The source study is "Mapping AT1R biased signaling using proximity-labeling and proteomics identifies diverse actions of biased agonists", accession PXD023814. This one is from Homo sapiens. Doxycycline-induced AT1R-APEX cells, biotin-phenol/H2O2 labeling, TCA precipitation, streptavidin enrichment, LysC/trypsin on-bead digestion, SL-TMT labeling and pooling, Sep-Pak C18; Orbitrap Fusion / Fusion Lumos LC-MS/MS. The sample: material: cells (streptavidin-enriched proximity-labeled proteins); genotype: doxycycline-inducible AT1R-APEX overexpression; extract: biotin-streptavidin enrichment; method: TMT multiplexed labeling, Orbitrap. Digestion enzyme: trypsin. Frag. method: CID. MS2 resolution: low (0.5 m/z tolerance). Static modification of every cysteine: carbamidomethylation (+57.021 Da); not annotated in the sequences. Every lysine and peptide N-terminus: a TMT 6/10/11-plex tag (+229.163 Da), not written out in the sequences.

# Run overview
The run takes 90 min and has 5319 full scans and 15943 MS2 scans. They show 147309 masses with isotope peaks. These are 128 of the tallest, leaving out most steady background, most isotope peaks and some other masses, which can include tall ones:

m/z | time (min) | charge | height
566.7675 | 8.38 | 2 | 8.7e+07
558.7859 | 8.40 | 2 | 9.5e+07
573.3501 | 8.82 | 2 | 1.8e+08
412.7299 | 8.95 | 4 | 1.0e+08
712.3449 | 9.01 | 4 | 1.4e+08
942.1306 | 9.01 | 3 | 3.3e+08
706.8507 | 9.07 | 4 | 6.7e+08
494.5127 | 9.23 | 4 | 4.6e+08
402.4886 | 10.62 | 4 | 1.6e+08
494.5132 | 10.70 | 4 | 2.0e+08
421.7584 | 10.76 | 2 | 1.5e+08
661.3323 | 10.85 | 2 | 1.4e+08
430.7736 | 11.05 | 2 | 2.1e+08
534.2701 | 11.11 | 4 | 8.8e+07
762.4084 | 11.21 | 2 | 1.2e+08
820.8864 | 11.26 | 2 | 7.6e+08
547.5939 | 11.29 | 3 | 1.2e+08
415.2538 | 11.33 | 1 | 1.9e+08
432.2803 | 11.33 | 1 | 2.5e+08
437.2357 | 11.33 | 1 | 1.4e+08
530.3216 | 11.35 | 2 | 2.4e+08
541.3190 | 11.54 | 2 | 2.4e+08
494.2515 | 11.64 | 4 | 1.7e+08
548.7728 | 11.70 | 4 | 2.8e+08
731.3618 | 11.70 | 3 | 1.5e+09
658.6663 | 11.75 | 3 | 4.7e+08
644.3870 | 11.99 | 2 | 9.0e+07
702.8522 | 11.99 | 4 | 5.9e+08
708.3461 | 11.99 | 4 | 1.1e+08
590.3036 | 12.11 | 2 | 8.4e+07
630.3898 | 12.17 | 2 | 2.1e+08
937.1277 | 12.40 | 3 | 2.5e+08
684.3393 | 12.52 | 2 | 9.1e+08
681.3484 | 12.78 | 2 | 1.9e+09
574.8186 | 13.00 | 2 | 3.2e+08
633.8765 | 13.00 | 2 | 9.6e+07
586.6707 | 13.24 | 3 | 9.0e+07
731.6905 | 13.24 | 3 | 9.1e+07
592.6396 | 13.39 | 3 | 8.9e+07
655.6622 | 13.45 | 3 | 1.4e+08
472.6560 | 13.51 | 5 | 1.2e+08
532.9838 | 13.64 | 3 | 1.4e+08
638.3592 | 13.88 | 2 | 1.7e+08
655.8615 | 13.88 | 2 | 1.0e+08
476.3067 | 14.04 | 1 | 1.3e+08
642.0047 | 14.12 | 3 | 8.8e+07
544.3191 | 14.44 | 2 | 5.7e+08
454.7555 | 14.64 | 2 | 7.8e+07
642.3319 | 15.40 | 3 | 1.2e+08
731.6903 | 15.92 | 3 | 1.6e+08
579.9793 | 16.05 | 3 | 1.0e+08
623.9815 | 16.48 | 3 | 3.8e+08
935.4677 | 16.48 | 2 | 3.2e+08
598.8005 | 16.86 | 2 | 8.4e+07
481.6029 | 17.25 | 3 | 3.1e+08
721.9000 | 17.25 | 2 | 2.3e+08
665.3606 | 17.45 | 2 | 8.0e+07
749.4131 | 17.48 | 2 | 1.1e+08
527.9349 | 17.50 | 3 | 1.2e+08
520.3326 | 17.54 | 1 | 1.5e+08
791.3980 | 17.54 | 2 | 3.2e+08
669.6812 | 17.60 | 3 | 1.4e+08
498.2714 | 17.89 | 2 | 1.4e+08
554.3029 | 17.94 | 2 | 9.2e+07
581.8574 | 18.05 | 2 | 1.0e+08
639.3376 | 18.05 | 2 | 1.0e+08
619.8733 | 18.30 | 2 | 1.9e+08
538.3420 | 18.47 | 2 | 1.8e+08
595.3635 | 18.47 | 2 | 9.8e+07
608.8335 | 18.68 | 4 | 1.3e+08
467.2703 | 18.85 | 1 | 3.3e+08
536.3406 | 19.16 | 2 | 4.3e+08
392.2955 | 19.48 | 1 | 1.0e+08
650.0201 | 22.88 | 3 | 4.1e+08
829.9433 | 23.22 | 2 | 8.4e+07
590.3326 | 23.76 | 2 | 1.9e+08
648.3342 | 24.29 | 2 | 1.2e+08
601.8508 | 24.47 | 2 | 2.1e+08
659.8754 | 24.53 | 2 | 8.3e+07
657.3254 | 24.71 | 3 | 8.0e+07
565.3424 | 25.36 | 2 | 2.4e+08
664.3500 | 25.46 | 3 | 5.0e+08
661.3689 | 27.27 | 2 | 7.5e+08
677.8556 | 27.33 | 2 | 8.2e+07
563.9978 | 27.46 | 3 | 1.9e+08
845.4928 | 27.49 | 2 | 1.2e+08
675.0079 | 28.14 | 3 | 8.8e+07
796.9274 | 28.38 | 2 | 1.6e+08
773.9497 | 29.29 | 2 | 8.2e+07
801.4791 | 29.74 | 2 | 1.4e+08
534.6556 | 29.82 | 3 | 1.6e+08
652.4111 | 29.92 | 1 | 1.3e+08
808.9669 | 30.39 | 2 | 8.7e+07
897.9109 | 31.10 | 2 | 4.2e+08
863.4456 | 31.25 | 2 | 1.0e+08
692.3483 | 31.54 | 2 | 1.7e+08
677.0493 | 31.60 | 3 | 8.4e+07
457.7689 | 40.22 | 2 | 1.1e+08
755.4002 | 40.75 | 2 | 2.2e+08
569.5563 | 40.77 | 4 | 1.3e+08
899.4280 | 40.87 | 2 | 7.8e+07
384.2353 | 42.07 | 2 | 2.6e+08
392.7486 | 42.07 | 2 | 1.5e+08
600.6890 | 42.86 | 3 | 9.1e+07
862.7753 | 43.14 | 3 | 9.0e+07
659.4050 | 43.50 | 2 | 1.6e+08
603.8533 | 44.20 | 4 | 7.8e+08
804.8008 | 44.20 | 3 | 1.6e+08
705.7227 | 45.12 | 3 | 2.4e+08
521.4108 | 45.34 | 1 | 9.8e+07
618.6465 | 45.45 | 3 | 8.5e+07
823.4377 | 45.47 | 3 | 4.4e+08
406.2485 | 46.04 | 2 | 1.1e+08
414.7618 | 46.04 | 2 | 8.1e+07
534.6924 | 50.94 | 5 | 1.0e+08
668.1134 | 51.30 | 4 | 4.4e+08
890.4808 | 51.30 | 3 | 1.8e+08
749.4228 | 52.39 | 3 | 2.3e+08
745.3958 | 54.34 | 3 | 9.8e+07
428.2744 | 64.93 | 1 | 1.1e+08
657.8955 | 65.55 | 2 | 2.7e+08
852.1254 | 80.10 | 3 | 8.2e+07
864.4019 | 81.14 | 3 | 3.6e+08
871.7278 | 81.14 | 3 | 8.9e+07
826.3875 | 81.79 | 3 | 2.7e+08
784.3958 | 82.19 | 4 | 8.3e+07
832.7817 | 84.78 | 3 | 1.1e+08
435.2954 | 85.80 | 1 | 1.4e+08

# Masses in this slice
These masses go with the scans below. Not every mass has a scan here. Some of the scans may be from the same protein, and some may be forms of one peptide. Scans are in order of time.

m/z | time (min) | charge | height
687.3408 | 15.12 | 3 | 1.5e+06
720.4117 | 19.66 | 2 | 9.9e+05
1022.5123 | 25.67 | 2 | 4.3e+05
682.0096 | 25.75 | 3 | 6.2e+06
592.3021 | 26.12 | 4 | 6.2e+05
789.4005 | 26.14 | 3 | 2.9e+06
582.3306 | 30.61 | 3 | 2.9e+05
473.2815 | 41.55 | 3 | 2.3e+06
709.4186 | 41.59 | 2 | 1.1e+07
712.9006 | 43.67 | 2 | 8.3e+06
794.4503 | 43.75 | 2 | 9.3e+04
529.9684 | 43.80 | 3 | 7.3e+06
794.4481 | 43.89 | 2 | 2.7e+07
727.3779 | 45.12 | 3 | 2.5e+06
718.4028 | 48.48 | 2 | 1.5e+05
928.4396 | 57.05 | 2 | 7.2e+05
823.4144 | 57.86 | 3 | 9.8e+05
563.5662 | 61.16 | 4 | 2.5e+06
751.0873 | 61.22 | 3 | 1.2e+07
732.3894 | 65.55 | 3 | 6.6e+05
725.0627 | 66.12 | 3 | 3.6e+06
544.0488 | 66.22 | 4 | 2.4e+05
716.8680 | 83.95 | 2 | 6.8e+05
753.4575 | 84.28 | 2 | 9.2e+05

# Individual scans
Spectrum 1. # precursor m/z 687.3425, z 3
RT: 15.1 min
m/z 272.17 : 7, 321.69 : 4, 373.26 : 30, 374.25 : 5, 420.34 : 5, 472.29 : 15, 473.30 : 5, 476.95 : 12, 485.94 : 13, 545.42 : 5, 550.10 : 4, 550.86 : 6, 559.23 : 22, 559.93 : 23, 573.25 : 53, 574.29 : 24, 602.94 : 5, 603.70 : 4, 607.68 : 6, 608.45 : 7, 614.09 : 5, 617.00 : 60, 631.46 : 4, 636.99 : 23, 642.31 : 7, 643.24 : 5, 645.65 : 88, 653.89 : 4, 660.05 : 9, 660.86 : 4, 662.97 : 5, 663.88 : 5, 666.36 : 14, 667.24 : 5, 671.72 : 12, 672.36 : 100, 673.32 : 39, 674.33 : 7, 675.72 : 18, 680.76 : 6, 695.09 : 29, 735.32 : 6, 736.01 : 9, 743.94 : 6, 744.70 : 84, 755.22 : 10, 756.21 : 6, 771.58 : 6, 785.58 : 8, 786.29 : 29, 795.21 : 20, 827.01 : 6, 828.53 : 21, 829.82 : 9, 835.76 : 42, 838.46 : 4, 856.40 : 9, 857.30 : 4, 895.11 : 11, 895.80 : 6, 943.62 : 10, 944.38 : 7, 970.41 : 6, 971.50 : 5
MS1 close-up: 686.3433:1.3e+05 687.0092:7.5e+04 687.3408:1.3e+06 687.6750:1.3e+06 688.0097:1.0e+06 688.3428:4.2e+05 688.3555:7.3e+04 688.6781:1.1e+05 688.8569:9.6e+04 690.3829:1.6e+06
Leading candidate: HCDLTNM[Oxidation]DGVVTVTPR (confident)
From: Afadin (AFDN, P55196)
Annotated peaks:
  272.17 y2
  321.69 b3++
  373.26 y3
  374.25 y3 13C
  472.29 y4
  473.30 y4 13C
  485.94 b6++
  559.23 b7++
  573.25 y5
  574.29 y5 13C
  602.94 y11++
  617.00 b8++
  642.31 b3
  645.65 b9++
  672.36 y6
  673.32 y6 13C
  695.09 b10++
  744.70 b11++
  771.58 y7
  795.21 b12++
  828.53 y8
  856.40 b5
  857.30 b5 13C
  895.11 b14++
  943.62 y9 or b15++
  970.41 b6

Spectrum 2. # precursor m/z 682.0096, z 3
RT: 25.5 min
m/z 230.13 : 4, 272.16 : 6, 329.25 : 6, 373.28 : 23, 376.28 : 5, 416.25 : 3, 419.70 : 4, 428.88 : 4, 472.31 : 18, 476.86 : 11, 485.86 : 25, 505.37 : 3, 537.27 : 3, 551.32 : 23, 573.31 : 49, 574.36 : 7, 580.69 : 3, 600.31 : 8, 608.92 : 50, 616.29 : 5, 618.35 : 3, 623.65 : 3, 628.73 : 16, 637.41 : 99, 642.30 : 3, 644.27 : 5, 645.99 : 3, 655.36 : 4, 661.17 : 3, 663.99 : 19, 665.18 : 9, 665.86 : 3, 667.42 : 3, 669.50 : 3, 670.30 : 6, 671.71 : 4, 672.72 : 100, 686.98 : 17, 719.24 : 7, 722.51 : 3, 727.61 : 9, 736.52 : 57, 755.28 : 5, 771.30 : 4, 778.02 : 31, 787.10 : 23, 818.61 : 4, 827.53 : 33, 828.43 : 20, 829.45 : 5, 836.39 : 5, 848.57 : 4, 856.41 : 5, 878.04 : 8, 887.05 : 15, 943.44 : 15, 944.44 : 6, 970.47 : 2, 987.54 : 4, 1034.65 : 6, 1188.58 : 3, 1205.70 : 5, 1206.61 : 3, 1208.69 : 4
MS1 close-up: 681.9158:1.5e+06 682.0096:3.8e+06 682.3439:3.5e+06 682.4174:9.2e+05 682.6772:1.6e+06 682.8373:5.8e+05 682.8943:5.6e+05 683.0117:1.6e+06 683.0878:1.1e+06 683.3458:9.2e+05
Compared with scan 1, the neutral mass is about 16.00 Da lighter. The peaks in common include scan 1's b5, b6, b6++, y2, y3, y4, y5 and y6. Shifted by that mass, divided by the ion's charge: that scan's b7++ to 551.32, b8++ to 608.92, b9++ to 637.41, b10++ to 686.98, b11++ to 736.52.
Leading candidate: HCDLTNMDGVVTVTPR (confident)
From: Afadin (AFDN, P55196)
Annotated peaks:
  272.16 y2
  373.28 y3
  428.88 b5++
  472.31 y4
  476.86 b6-H2O++
  485.86 b6++
  551.32 b7++
  573.31 y5
  574.36 y5 13C
  608.92 b8++
  628.73 b9-NH3++ or b9-H2O++
  637.41 b9++
  642.30 b3
  655.36 y6-NH3
  672.72 y6
  686.98 b10++
  727.61 b11-H2O++
  736.52 b11++
  755.28 b4
  778.02 b12-H2O++
  787.10 b12++
  827.53 b13-H2O++
  836.39 b13++
  856.41 b5
  878.04 b14-H2O++
  887.05 b14++
  943.44 y9
  944.44 y9 13C
  970.47 b6
  1188.58 y11

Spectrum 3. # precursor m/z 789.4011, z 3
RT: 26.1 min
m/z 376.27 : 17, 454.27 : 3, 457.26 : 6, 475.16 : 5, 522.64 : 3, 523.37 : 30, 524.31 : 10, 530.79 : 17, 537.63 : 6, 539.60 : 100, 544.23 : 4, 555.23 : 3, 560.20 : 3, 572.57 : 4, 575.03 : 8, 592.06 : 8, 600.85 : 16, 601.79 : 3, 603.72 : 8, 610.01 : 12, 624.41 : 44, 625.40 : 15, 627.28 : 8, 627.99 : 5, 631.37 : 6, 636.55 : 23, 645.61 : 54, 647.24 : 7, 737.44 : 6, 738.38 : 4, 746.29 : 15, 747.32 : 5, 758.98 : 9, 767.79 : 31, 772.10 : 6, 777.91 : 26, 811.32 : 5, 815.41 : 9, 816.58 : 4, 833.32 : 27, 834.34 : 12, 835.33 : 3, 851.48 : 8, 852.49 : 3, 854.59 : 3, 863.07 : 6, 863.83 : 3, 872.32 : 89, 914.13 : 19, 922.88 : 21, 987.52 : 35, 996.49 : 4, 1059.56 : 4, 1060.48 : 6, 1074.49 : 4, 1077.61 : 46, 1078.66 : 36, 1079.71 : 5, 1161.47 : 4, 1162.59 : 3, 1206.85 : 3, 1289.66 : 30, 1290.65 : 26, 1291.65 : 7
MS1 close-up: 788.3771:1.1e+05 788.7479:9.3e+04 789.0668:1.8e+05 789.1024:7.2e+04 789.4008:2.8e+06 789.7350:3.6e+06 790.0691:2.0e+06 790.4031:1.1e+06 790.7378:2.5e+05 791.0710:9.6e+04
Leading candidate: SQDADSPGSSGAPENLTFK (confident)
From: Afadin (AFDN, P55196)
Annotated peaks:
  376.27 y1
  523.37 y2
  524.31 y2 13C
  539.60 y7++
  560.20 b3
  575.03 y8++
  600.85 b11-H2O++
  610.01 b11++
  624.41 y3
  625.40 y3 13C
  631.37 b4
  636.55 b12-H2O++
  645.61 b12++
  737.44 y4
  746.29 b5
  747.32 b5 13C
  767.79 y13++
  815.41 b6-H2O or b15++
  833.32 b6
  834.34 b6 13C
  851.48 y5
  852.49 y5 13C
  872.32 b16++
  922.88 b17++
  987.52 b8
  1059.56 y7-H2O
  1074.49 b9
  1077.61 y7
  1078.66 y7 13C
  1161.47 b10
  1162.59 b10 13C
  1289.66 b12
  1290.65 b12 13C

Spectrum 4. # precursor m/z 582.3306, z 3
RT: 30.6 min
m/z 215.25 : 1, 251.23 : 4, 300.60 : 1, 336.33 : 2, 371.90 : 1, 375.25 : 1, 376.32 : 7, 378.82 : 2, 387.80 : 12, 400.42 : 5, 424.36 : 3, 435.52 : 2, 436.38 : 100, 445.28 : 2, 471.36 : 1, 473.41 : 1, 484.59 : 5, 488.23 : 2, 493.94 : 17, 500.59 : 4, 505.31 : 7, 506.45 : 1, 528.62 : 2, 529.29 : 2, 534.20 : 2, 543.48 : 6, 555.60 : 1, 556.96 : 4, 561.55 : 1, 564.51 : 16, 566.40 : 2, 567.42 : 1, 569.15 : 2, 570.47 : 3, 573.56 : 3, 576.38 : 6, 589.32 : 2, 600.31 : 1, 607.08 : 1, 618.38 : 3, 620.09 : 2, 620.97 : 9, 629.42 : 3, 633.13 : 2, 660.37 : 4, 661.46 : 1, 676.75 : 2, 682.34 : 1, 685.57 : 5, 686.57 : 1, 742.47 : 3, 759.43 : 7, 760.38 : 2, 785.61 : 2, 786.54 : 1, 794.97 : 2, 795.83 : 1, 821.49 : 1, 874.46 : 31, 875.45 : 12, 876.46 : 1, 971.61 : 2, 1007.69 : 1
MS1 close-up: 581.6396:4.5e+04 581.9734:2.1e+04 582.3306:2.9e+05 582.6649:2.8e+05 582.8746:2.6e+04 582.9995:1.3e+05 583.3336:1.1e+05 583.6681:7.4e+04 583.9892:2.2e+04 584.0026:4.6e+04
Leading candidate: RDVVGN[Deamidated]DVATILSR (confident)
From: Actin-binding protein WASF2 (WASF2, Q9Y6W5)
Annotated peaks:
  251.23 b2++
  378.82 b5++
  436.38 b6++
  493.94 b7++
  543.48 b8++
  564.51 y11-H2O++
  573.56 y11++
  576.38 precursor-H2O+++
  629.42 b10++
  660.37 y6
  661.46 y6 13C
  759.43 y7
  760.38 y7 13C
  874.46 y8
  875.45 y8 13C

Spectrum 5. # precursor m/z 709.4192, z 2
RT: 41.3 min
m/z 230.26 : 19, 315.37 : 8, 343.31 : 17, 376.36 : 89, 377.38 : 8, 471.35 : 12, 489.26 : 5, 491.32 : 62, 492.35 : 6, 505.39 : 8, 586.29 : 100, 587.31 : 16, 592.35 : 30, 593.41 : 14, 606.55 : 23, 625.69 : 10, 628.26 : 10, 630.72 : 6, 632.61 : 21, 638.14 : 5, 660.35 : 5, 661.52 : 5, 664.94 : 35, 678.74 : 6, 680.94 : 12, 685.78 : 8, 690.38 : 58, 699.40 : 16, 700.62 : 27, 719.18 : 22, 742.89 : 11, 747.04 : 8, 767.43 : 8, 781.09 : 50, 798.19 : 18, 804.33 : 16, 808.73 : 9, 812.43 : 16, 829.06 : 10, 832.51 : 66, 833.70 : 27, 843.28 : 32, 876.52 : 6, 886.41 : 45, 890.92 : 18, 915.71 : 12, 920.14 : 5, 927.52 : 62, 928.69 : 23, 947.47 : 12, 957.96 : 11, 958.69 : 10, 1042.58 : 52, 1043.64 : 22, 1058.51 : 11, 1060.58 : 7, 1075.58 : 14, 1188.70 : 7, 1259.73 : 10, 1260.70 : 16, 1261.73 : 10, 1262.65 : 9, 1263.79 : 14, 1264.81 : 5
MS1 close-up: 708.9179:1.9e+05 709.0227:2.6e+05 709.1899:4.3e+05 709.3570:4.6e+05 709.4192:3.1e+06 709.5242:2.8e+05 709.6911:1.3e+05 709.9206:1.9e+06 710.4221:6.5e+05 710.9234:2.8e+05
Leading candidate: IQDLIDDK (confident)
From: Pachytene checkpoint protein 2 homolog (TRIP13, Q15645)
Annotated peaks:
  315.37 a1
  343.31 b1
  376.36 y1
  377.38 y1 13C
  471.35 b2
  491.32 y2
  492.35 y2 13C
  586.29 b3
  587.31 b3 13C
  699.40 b4
  700.62 precursor-H2O++
  812.43 b5
  832.51 y5
  833.70 y5 13C
  927.52 b6
  928.69 b6 13C
  947.47 y6
  1042.58 b7
  1043.64 b7 13C
  1075.58 y7

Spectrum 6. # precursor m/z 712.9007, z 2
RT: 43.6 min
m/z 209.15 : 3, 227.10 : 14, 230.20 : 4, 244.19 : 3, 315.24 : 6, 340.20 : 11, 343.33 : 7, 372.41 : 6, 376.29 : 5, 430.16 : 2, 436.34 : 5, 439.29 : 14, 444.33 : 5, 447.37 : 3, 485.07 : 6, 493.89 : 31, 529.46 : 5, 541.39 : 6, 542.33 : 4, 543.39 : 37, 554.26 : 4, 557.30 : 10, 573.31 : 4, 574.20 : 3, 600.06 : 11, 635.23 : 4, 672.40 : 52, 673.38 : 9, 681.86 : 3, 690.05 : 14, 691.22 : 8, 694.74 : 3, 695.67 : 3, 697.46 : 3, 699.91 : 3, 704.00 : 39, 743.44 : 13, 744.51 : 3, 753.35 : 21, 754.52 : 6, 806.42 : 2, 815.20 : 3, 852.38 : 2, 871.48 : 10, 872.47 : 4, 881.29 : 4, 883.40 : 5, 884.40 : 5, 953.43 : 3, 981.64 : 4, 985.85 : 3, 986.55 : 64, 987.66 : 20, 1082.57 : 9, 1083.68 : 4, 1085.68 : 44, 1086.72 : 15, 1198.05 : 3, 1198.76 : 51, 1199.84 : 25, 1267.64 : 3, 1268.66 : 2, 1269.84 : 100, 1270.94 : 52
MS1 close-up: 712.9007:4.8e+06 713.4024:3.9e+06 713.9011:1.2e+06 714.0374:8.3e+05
Leading candidate: ITLDAQDVLAH (confident)
From: Afadin (AFDN, P55196)
Annotated peaks:
  209.15 y2-H2O
  227.10 y2
  315.24 a1
  340.20 y3
  343.33 b1
  439.29 y4
  444.33 b2
  529.46 a3
  554.26 y5
  557.30 b3
  672.40 b4
  673.38 b4 13C
  704.00 precursor-H2O++
  743.44 b5
  744.51 b5 13C
  753.35 y7
  754.52 y7 13C
  871.48 b6
  872.47 b6 13C
  981.64 y9
  986.55 b7
  987.66 b7 13C
  1082.57 y10
  1083.68 y10 13C
  1085.68 b8
  1086.72 b8 13C
  1198.76 b9
  1199.84 b9 13C
  1269.84 b10
  1270.94 b10 13C

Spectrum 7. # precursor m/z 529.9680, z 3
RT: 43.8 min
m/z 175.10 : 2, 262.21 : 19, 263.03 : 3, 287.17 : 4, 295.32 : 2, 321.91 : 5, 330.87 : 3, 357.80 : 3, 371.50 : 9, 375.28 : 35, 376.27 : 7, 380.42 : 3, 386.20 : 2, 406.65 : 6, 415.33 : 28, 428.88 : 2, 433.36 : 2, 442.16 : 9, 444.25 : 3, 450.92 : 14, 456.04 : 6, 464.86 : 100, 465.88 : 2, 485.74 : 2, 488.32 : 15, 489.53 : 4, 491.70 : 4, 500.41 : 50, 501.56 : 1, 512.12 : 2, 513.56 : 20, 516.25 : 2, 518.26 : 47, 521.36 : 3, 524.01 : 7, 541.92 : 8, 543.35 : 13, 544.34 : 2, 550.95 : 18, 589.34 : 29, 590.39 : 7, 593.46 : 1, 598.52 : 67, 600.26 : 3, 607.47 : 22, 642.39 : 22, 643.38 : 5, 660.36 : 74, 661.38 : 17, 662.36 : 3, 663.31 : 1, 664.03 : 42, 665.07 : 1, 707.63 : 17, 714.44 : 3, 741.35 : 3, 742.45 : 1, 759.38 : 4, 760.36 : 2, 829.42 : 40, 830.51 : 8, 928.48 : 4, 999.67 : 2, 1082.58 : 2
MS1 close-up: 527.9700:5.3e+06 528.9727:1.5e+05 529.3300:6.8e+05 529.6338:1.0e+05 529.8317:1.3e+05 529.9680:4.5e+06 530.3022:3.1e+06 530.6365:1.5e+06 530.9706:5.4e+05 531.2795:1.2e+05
Compared with scan 4, the neutral mass is about 157.09 Da lighter. Shared peaks include scan 4's y6 and y7. Shifted by that mass, divided by the ion's charge: that scan's b7++ to 415.33 (b6++ here), b8++ to 464.86 (b7++ here), b10++ to 550.95 (b9++ here).
Leading candidate: DVVGNDVATILSR (confident)
From: Actin-binding protein WASF2 (WASF2, Q9Y6W5)
Annotated peaks:
  175.10 y1
  262.21 y2
  330.87 y6++
  375.28 y3
  376.27 y3 13C
  380.42 y7++
  415.33 b6++
  428.88 y8-H2O++
  444.25 b2
  464.86 b7++
  488.32 y4
  500.41 b8++
  541.92 b9-H2O++
  543.35 b3
  544.34 b3 13C
  550.95 b9++
  589.34 y5
  590.39 y5 13C
  598.52 b10-H2O++
  600.26 b4
  607.47 b10++
  642.39 y6-H2O
  660.36 y6
  661.38 y6 13C
  664.03 b11++
  707.63 b12++
  714.44 b5
  759.38 y7
  760.36 y7 13C
  829.42 b6
  830.51 b6 13C
  928.48 b7
  999.67 b8
  1082.58 b9-H2O

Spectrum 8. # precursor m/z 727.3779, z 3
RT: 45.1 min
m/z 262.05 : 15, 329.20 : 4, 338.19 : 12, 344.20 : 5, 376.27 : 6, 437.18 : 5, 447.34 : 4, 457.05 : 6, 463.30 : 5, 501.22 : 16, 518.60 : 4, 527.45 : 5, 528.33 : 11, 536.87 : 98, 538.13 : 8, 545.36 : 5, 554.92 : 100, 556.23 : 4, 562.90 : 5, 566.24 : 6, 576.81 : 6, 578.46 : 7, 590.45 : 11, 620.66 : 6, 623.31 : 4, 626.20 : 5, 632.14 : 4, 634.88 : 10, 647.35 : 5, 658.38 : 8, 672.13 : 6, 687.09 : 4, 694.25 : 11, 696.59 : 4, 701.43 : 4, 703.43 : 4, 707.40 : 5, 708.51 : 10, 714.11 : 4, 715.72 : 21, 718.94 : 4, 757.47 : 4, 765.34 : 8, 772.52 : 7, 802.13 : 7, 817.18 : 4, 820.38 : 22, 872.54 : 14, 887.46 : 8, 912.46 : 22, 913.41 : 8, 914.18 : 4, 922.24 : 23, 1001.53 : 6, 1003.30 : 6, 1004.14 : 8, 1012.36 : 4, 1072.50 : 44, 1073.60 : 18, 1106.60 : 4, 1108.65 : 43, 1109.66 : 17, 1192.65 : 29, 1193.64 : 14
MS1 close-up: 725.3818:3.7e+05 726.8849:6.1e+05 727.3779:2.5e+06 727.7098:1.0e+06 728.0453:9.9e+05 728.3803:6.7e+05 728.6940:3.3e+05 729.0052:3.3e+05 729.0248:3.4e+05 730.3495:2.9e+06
Leading candidate: VTDINDNAPVFAQEVYR (confident)
From: Protocadherin Fat 3 (FAT3, Q8TDW7)
Annotated peaks:
  329.20 b1
  338.19 y2
  437.18 y3
  501.22 b7++
  536.87 b8++
  545.36 b3
  554.92 y9++
  566.24 y4
  590.45 y10++
  634.88 b10++
  647.35 y11++
  658.38 b4
  694.25 y5
  708.51 b11++
  765.34 y6
  772.52 b5
  872.54 b14++
  887.46 b6
  912.46 y7
  913.41 y7 13C
  922.24 b15++
  1001.53 b7
  1072.50 b8
  1073.60 b8 13C
  1108.65 y9
  1109.66 y9 13C

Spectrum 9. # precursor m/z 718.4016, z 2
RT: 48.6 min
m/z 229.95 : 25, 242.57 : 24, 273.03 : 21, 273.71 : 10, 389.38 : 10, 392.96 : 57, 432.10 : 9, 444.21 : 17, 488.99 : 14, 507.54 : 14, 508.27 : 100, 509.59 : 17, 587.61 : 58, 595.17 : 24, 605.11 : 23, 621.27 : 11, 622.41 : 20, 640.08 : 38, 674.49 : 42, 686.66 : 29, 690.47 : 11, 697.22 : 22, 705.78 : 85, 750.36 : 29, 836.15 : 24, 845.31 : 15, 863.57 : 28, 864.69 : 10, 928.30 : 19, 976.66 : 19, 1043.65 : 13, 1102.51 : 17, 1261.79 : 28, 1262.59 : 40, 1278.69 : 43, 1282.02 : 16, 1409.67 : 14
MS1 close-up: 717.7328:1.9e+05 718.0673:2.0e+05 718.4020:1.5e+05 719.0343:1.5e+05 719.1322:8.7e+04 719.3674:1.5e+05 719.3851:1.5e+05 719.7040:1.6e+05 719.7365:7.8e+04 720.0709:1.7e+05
Leading candidate: YDLEILAVDR (confident)
From: Protocadherin Fat 3 (FAT3, Q8TDW7)
Annotated peaks:
  273.03 y2-NH3
  389.38 y3
  392.96 b1
  508.27 b2
  621.27 b3
  686.66 y6
  750.36 b4
  863.57 b5
  864.69 b5 13C
  976.66 b6
  1043.65 y9
  1261.79 b9

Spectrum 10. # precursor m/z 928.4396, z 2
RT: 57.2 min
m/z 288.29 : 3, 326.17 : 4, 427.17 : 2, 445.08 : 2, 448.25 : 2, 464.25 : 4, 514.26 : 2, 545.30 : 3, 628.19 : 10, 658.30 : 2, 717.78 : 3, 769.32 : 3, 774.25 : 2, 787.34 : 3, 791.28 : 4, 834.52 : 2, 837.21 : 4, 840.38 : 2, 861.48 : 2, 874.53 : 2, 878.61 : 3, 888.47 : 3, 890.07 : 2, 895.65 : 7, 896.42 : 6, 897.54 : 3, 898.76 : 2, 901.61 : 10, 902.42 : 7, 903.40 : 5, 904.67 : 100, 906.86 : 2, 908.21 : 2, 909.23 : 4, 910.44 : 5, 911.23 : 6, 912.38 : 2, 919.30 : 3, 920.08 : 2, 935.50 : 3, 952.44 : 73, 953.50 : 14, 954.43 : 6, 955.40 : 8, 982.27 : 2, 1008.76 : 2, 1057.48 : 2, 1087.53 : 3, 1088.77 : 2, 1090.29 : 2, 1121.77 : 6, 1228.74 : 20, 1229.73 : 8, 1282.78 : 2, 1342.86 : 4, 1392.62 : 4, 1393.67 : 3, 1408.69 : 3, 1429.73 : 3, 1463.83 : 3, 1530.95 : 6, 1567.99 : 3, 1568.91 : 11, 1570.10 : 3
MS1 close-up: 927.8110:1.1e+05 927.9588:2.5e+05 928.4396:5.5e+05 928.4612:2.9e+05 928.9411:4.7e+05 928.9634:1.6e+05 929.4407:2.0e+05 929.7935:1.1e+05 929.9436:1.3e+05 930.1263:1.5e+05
Leading candidate: YAPDDIPNINSTCF (confident)
From: Afadin (AFDN, P55196)
Annotated peaks:
  326.17 y2
  427.17 y3
  464.25 b2
  514.26 y4
  628.19 y5
  658.30 b4-H2O
  791.28 b5
  904.67 b6
  935.50 y8-NH3
  952.44 y8
  953.50 y8 13C
  1228.74 b9
  1229.73 b9 13C
  1342.86 b10
  1392.62 y12
  1393.67 y12 13C
  1429.73 b11
  1463.83 y13
  1530.95 b12

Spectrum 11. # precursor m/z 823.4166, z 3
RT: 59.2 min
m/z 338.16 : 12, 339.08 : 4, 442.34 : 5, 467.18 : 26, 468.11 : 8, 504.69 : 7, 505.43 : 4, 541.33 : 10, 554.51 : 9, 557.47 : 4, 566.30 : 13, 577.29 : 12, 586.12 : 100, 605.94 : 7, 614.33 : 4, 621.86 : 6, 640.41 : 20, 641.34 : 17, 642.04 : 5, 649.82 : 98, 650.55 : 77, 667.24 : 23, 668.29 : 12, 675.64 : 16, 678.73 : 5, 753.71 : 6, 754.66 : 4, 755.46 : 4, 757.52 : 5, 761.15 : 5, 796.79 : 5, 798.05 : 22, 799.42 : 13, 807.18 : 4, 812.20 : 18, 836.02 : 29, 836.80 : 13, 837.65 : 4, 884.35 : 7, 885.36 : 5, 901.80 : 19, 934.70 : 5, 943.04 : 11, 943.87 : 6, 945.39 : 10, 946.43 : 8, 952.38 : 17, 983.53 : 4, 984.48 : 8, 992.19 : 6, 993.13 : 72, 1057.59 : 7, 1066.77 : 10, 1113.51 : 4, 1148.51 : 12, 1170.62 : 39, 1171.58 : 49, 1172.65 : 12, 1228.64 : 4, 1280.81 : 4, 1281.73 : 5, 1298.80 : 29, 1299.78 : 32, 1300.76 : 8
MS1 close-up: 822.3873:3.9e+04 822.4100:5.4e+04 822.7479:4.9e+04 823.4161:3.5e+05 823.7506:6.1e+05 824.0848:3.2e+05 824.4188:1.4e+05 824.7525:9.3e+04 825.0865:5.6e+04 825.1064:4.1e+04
Leading candidate: VIVVDENDNAPQFMTVEYR (confident)
From: Protocadherin Fat 3 (FAT3, Q8TDW7)
Annotated peaks:
  338.16 y2
  442.34 b2
  467.18 y3
  468.11 y3 13C
  541.33 b3
  566.30 y4
  586.12 y9++
  614.33 b9++
  640.41 b4
  649.82 b10++
  667.24 y5
  668.29 y5 13C
  755.46 b5
  836.02 b13++
  884.35 b6
  885.36 b6 13C
  901.80 b14++
  943.04 b15-H2O++
  945.39 y7
  952.38 b15++
  1113.51 b8
  1170.62 y9
  1298.80 b10

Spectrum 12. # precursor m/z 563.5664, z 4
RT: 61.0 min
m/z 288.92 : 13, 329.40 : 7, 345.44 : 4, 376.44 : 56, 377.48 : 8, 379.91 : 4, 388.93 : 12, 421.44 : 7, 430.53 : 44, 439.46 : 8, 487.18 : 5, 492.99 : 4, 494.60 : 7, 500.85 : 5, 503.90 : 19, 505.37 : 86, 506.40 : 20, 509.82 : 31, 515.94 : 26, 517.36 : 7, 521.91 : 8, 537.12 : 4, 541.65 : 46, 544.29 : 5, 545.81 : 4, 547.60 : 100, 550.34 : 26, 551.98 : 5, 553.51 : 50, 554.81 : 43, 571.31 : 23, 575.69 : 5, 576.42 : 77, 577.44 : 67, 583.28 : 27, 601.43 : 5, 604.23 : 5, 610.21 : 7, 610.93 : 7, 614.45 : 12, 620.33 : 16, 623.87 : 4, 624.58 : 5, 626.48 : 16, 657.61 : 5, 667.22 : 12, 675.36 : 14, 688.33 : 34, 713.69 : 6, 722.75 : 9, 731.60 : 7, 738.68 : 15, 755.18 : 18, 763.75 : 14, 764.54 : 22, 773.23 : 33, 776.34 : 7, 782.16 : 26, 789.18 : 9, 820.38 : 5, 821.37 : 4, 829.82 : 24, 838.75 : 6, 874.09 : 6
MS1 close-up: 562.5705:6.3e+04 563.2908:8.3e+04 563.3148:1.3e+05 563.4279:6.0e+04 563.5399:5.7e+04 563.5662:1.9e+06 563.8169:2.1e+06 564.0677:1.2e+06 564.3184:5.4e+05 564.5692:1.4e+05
Leading candidate: VSSTATTQDVIETLAEK (confident)
From: Afadin (AFDN, P55196)
Annotated peaks:
  288.92 y3++
  329.40 b1
  376.44 y1
  377.48 y1 13C
  388.93 b6++
  505.37 y2
  506.40 y2 13C
  576.42 y3
  623.87 y9++
  667.22 b11++
  675.36 b5
  688.33 y10++
  731.60 b12++
  738.68 y11++
  773.23 b13-H2O++
  782.16 b13++
  789.18 y12++
  874.09 b15++

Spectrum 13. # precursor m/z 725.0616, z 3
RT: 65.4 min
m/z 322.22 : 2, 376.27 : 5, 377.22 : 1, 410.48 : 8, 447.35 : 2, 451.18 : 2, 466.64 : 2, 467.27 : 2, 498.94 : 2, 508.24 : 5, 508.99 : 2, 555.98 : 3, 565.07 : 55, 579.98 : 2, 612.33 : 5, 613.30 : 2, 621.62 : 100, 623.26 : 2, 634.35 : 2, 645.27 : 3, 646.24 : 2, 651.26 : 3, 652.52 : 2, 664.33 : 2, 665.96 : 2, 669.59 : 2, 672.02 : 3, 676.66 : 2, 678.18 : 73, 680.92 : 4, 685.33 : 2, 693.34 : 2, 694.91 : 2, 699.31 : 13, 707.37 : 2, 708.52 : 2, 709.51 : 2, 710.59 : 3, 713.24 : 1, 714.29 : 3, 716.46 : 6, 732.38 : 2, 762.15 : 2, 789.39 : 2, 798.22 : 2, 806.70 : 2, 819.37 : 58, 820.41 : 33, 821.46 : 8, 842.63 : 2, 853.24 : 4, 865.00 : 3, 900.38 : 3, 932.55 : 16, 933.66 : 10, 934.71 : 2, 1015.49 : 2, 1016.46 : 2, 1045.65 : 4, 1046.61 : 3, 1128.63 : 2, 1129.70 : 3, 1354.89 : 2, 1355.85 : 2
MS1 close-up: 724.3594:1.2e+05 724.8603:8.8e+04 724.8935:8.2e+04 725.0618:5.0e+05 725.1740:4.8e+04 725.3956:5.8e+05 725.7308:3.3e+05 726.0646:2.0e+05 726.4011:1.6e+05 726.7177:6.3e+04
Leading candidate: TQDASGPELILPASIEFR (confident)
From: Afadin (AFDN, P55196)
Annotated peaks:
  322.22 y2
  410.48 y7++
  451.18 y3
  565.07 b9++
  612.33 b10-H2O++
  621.62 b10++
  645.27 b4
  646.24 b4 13C
  651.26 y5
  678.18 b11++
  714.29 b5-H2O
  789.39 b6
  819.37 y7
  820.41 y7 13C
  932.55 y8
  933.66 y8 13C
  1015.49 b8
  1016.46 b8 13C
  1045.65 y9
  1046.61 y9 13C

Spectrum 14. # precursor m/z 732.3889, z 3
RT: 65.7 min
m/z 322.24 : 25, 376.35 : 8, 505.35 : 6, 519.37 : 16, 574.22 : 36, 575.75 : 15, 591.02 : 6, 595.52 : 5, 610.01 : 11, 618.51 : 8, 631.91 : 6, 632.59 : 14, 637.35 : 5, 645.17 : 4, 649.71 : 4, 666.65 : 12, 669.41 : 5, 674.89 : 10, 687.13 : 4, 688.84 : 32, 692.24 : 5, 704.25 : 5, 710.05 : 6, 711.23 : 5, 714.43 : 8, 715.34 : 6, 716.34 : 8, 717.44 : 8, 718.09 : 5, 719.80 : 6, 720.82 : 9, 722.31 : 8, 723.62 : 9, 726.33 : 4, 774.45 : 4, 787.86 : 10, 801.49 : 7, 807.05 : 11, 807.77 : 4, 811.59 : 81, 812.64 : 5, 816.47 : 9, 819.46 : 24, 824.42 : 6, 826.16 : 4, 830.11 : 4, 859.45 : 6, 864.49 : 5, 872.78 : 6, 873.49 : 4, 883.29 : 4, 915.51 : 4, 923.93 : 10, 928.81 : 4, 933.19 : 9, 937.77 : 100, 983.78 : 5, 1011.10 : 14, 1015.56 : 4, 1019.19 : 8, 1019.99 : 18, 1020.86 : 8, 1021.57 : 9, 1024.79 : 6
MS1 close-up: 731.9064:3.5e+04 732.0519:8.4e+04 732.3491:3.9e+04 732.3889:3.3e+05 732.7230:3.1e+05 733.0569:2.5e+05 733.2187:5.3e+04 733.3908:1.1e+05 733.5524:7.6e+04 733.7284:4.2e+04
Leading candidate: no peptide assigned

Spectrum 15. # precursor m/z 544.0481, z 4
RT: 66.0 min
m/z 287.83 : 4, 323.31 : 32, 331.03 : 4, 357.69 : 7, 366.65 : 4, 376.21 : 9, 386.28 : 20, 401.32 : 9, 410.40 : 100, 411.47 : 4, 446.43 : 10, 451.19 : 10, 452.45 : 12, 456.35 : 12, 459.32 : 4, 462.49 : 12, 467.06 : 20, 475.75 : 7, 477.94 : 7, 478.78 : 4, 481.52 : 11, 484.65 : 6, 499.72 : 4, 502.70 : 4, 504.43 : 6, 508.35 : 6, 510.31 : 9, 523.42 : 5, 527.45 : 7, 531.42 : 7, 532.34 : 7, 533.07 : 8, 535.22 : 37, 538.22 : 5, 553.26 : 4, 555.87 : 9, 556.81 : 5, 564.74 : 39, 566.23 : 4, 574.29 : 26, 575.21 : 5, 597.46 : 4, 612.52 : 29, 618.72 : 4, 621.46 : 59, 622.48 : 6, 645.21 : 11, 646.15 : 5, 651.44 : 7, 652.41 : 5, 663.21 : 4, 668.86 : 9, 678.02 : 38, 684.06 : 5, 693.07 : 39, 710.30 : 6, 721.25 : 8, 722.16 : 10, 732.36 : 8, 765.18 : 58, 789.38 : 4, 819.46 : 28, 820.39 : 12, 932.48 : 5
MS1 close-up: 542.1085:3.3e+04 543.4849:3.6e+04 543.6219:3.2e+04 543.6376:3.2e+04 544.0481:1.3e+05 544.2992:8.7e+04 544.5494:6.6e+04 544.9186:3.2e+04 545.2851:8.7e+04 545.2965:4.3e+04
Same neutral mass as scan 13, in a different charge state. Shared peaks include that scan's b9++, b10++, b11++, y3, y5, y7, y7++ and y8.
Leading candidate: TQDASGPELILPASIEFR (confident)
From: Afadin (AFDN, P55196)
Annotated peaks:
  323.31 b4++
  410.40 y7++
  451.19 y3
  459.32 b2
  467.06 y8++
  523.42 y9++
  555.87 b9-H2O++
  564.74 b9++
  574.29 b3
  575.21 b3 13C
  612.52 b10-H2O++
  621.46 b10++
  645.21 b4
  646.15 b4 13C
  651.44 y5
  668.86 b11-H2O++
  678.02 b11++
  693.07 y12++
  721.25 y13++
  732.36 b5
  765.18 y14++
  789.38 b6
  819.46 y7
  820.39 y7 13C
  932.48 y8

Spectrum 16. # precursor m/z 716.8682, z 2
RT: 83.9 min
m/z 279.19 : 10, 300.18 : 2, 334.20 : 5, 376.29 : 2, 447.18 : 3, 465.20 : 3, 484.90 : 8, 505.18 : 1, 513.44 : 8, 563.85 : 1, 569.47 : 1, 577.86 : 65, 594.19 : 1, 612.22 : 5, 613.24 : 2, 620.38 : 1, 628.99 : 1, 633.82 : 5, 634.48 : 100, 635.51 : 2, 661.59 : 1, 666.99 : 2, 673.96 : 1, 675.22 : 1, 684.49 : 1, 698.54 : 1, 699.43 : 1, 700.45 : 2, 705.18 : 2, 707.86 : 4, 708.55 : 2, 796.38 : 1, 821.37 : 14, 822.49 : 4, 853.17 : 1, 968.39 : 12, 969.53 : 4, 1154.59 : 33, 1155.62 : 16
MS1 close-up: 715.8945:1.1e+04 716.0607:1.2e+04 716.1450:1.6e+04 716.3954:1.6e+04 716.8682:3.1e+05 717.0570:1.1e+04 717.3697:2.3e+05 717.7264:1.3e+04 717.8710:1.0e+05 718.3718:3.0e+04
Leading candidate: YAEDIFGELF (probable)
From: Actin-binding protein WASF2 (WASF2, Q9Y6W5) (or a close relative)
Annotated peaks:
  279.19 y2
  465.20 y4
  612.22 y5
  613.24 y5 13C
  707.86 precursor-H2O++
  821.37 b5
  968.39 b6
  1154.59 b8
  1155.62 b8 13C

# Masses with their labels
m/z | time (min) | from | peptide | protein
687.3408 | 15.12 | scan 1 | HCDLTNM[Oxidation]DGVVTVTPR | AFDN
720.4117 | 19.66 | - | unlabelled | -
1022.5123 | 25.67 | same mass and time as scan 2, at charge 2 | HCDLTNMDGVVTVTPR | AFDN
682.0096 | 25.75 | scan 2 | HCDLTNMDGVVTVTPR | AFDN
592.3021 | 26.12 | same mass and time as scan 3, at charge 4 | SQDADSPGSSGAPENLTFK | AFDN
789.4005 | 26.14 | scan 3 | SQDADSPGSSGAPENLTFK | AFDN
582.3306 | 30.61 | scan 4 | RDVVGN[Deamidated]DVATILSR | WASF2
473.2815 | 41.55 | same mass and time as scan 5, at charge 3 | IQDLIDDK | TRIP13
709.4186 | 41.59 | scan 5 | IQDLIDDK | TRIP13
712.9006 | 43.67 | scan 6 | ITLDAQDVLAH | AFDN
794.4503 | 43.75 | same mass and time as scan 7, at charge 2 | DVVGNDVATILSR | WASF2
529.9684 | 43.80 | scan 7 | DVVGNDVATILSR | WASF2
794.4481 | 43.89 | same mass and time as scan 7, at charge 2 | DVVGNDVATILSR | WASF2
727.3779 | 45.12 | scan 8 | VTDINDNAPVFAQEVYR | FAT3
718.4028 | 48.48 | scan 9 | YDLEILAVDR | FAT3
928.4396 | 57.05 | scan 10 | YAPDDIPNINSTCF | AFDN
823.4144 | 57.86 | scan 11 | VIVVDENDNAPQFMTVEYR | FAT3
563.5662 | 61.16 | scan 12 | VSSTATTQDVIETLAEK | AFDN
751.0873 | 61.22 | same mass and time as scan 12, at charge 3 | VSSTATTQDVIETLAEK | AFDN
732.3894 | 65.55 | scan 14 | unlabelled | -
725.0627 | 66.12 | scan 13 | TQDASGPELILPASIEFR | AFDN
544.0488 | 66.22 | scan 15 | TQDASGPELILPASIEFR | AFDN
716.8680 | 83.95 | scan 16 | YAEDIFGELF | WASF2 (or a close relative)
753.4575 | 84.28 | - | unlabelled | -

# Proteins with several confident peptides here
- Scans 1, 2, 3, 6, 10, 12, 13 and 15: 6 peptides of Afadin (AFDN, P55196). These scans cover residues 62-78, 449-464, 591-608, 711-721, 858-871 and 1774-1792 of its 1824 residues.
- Scans 4, 7 and 16: 3 peptides of Actin-binding protein WASF2 (WASF2, Q9Y6W5). These scans cover residues 46-55 and 462-475 of its 498 residues. 1 of the peptides could also come from a close relative.
- Scans 8, 9 and 11: 3 peptides of Protocadherin Fat 3 (FAT3, Q8TDW7). These scans cover residues 227-236, 2588-2606 and 2914-2930 of its 4557 residues.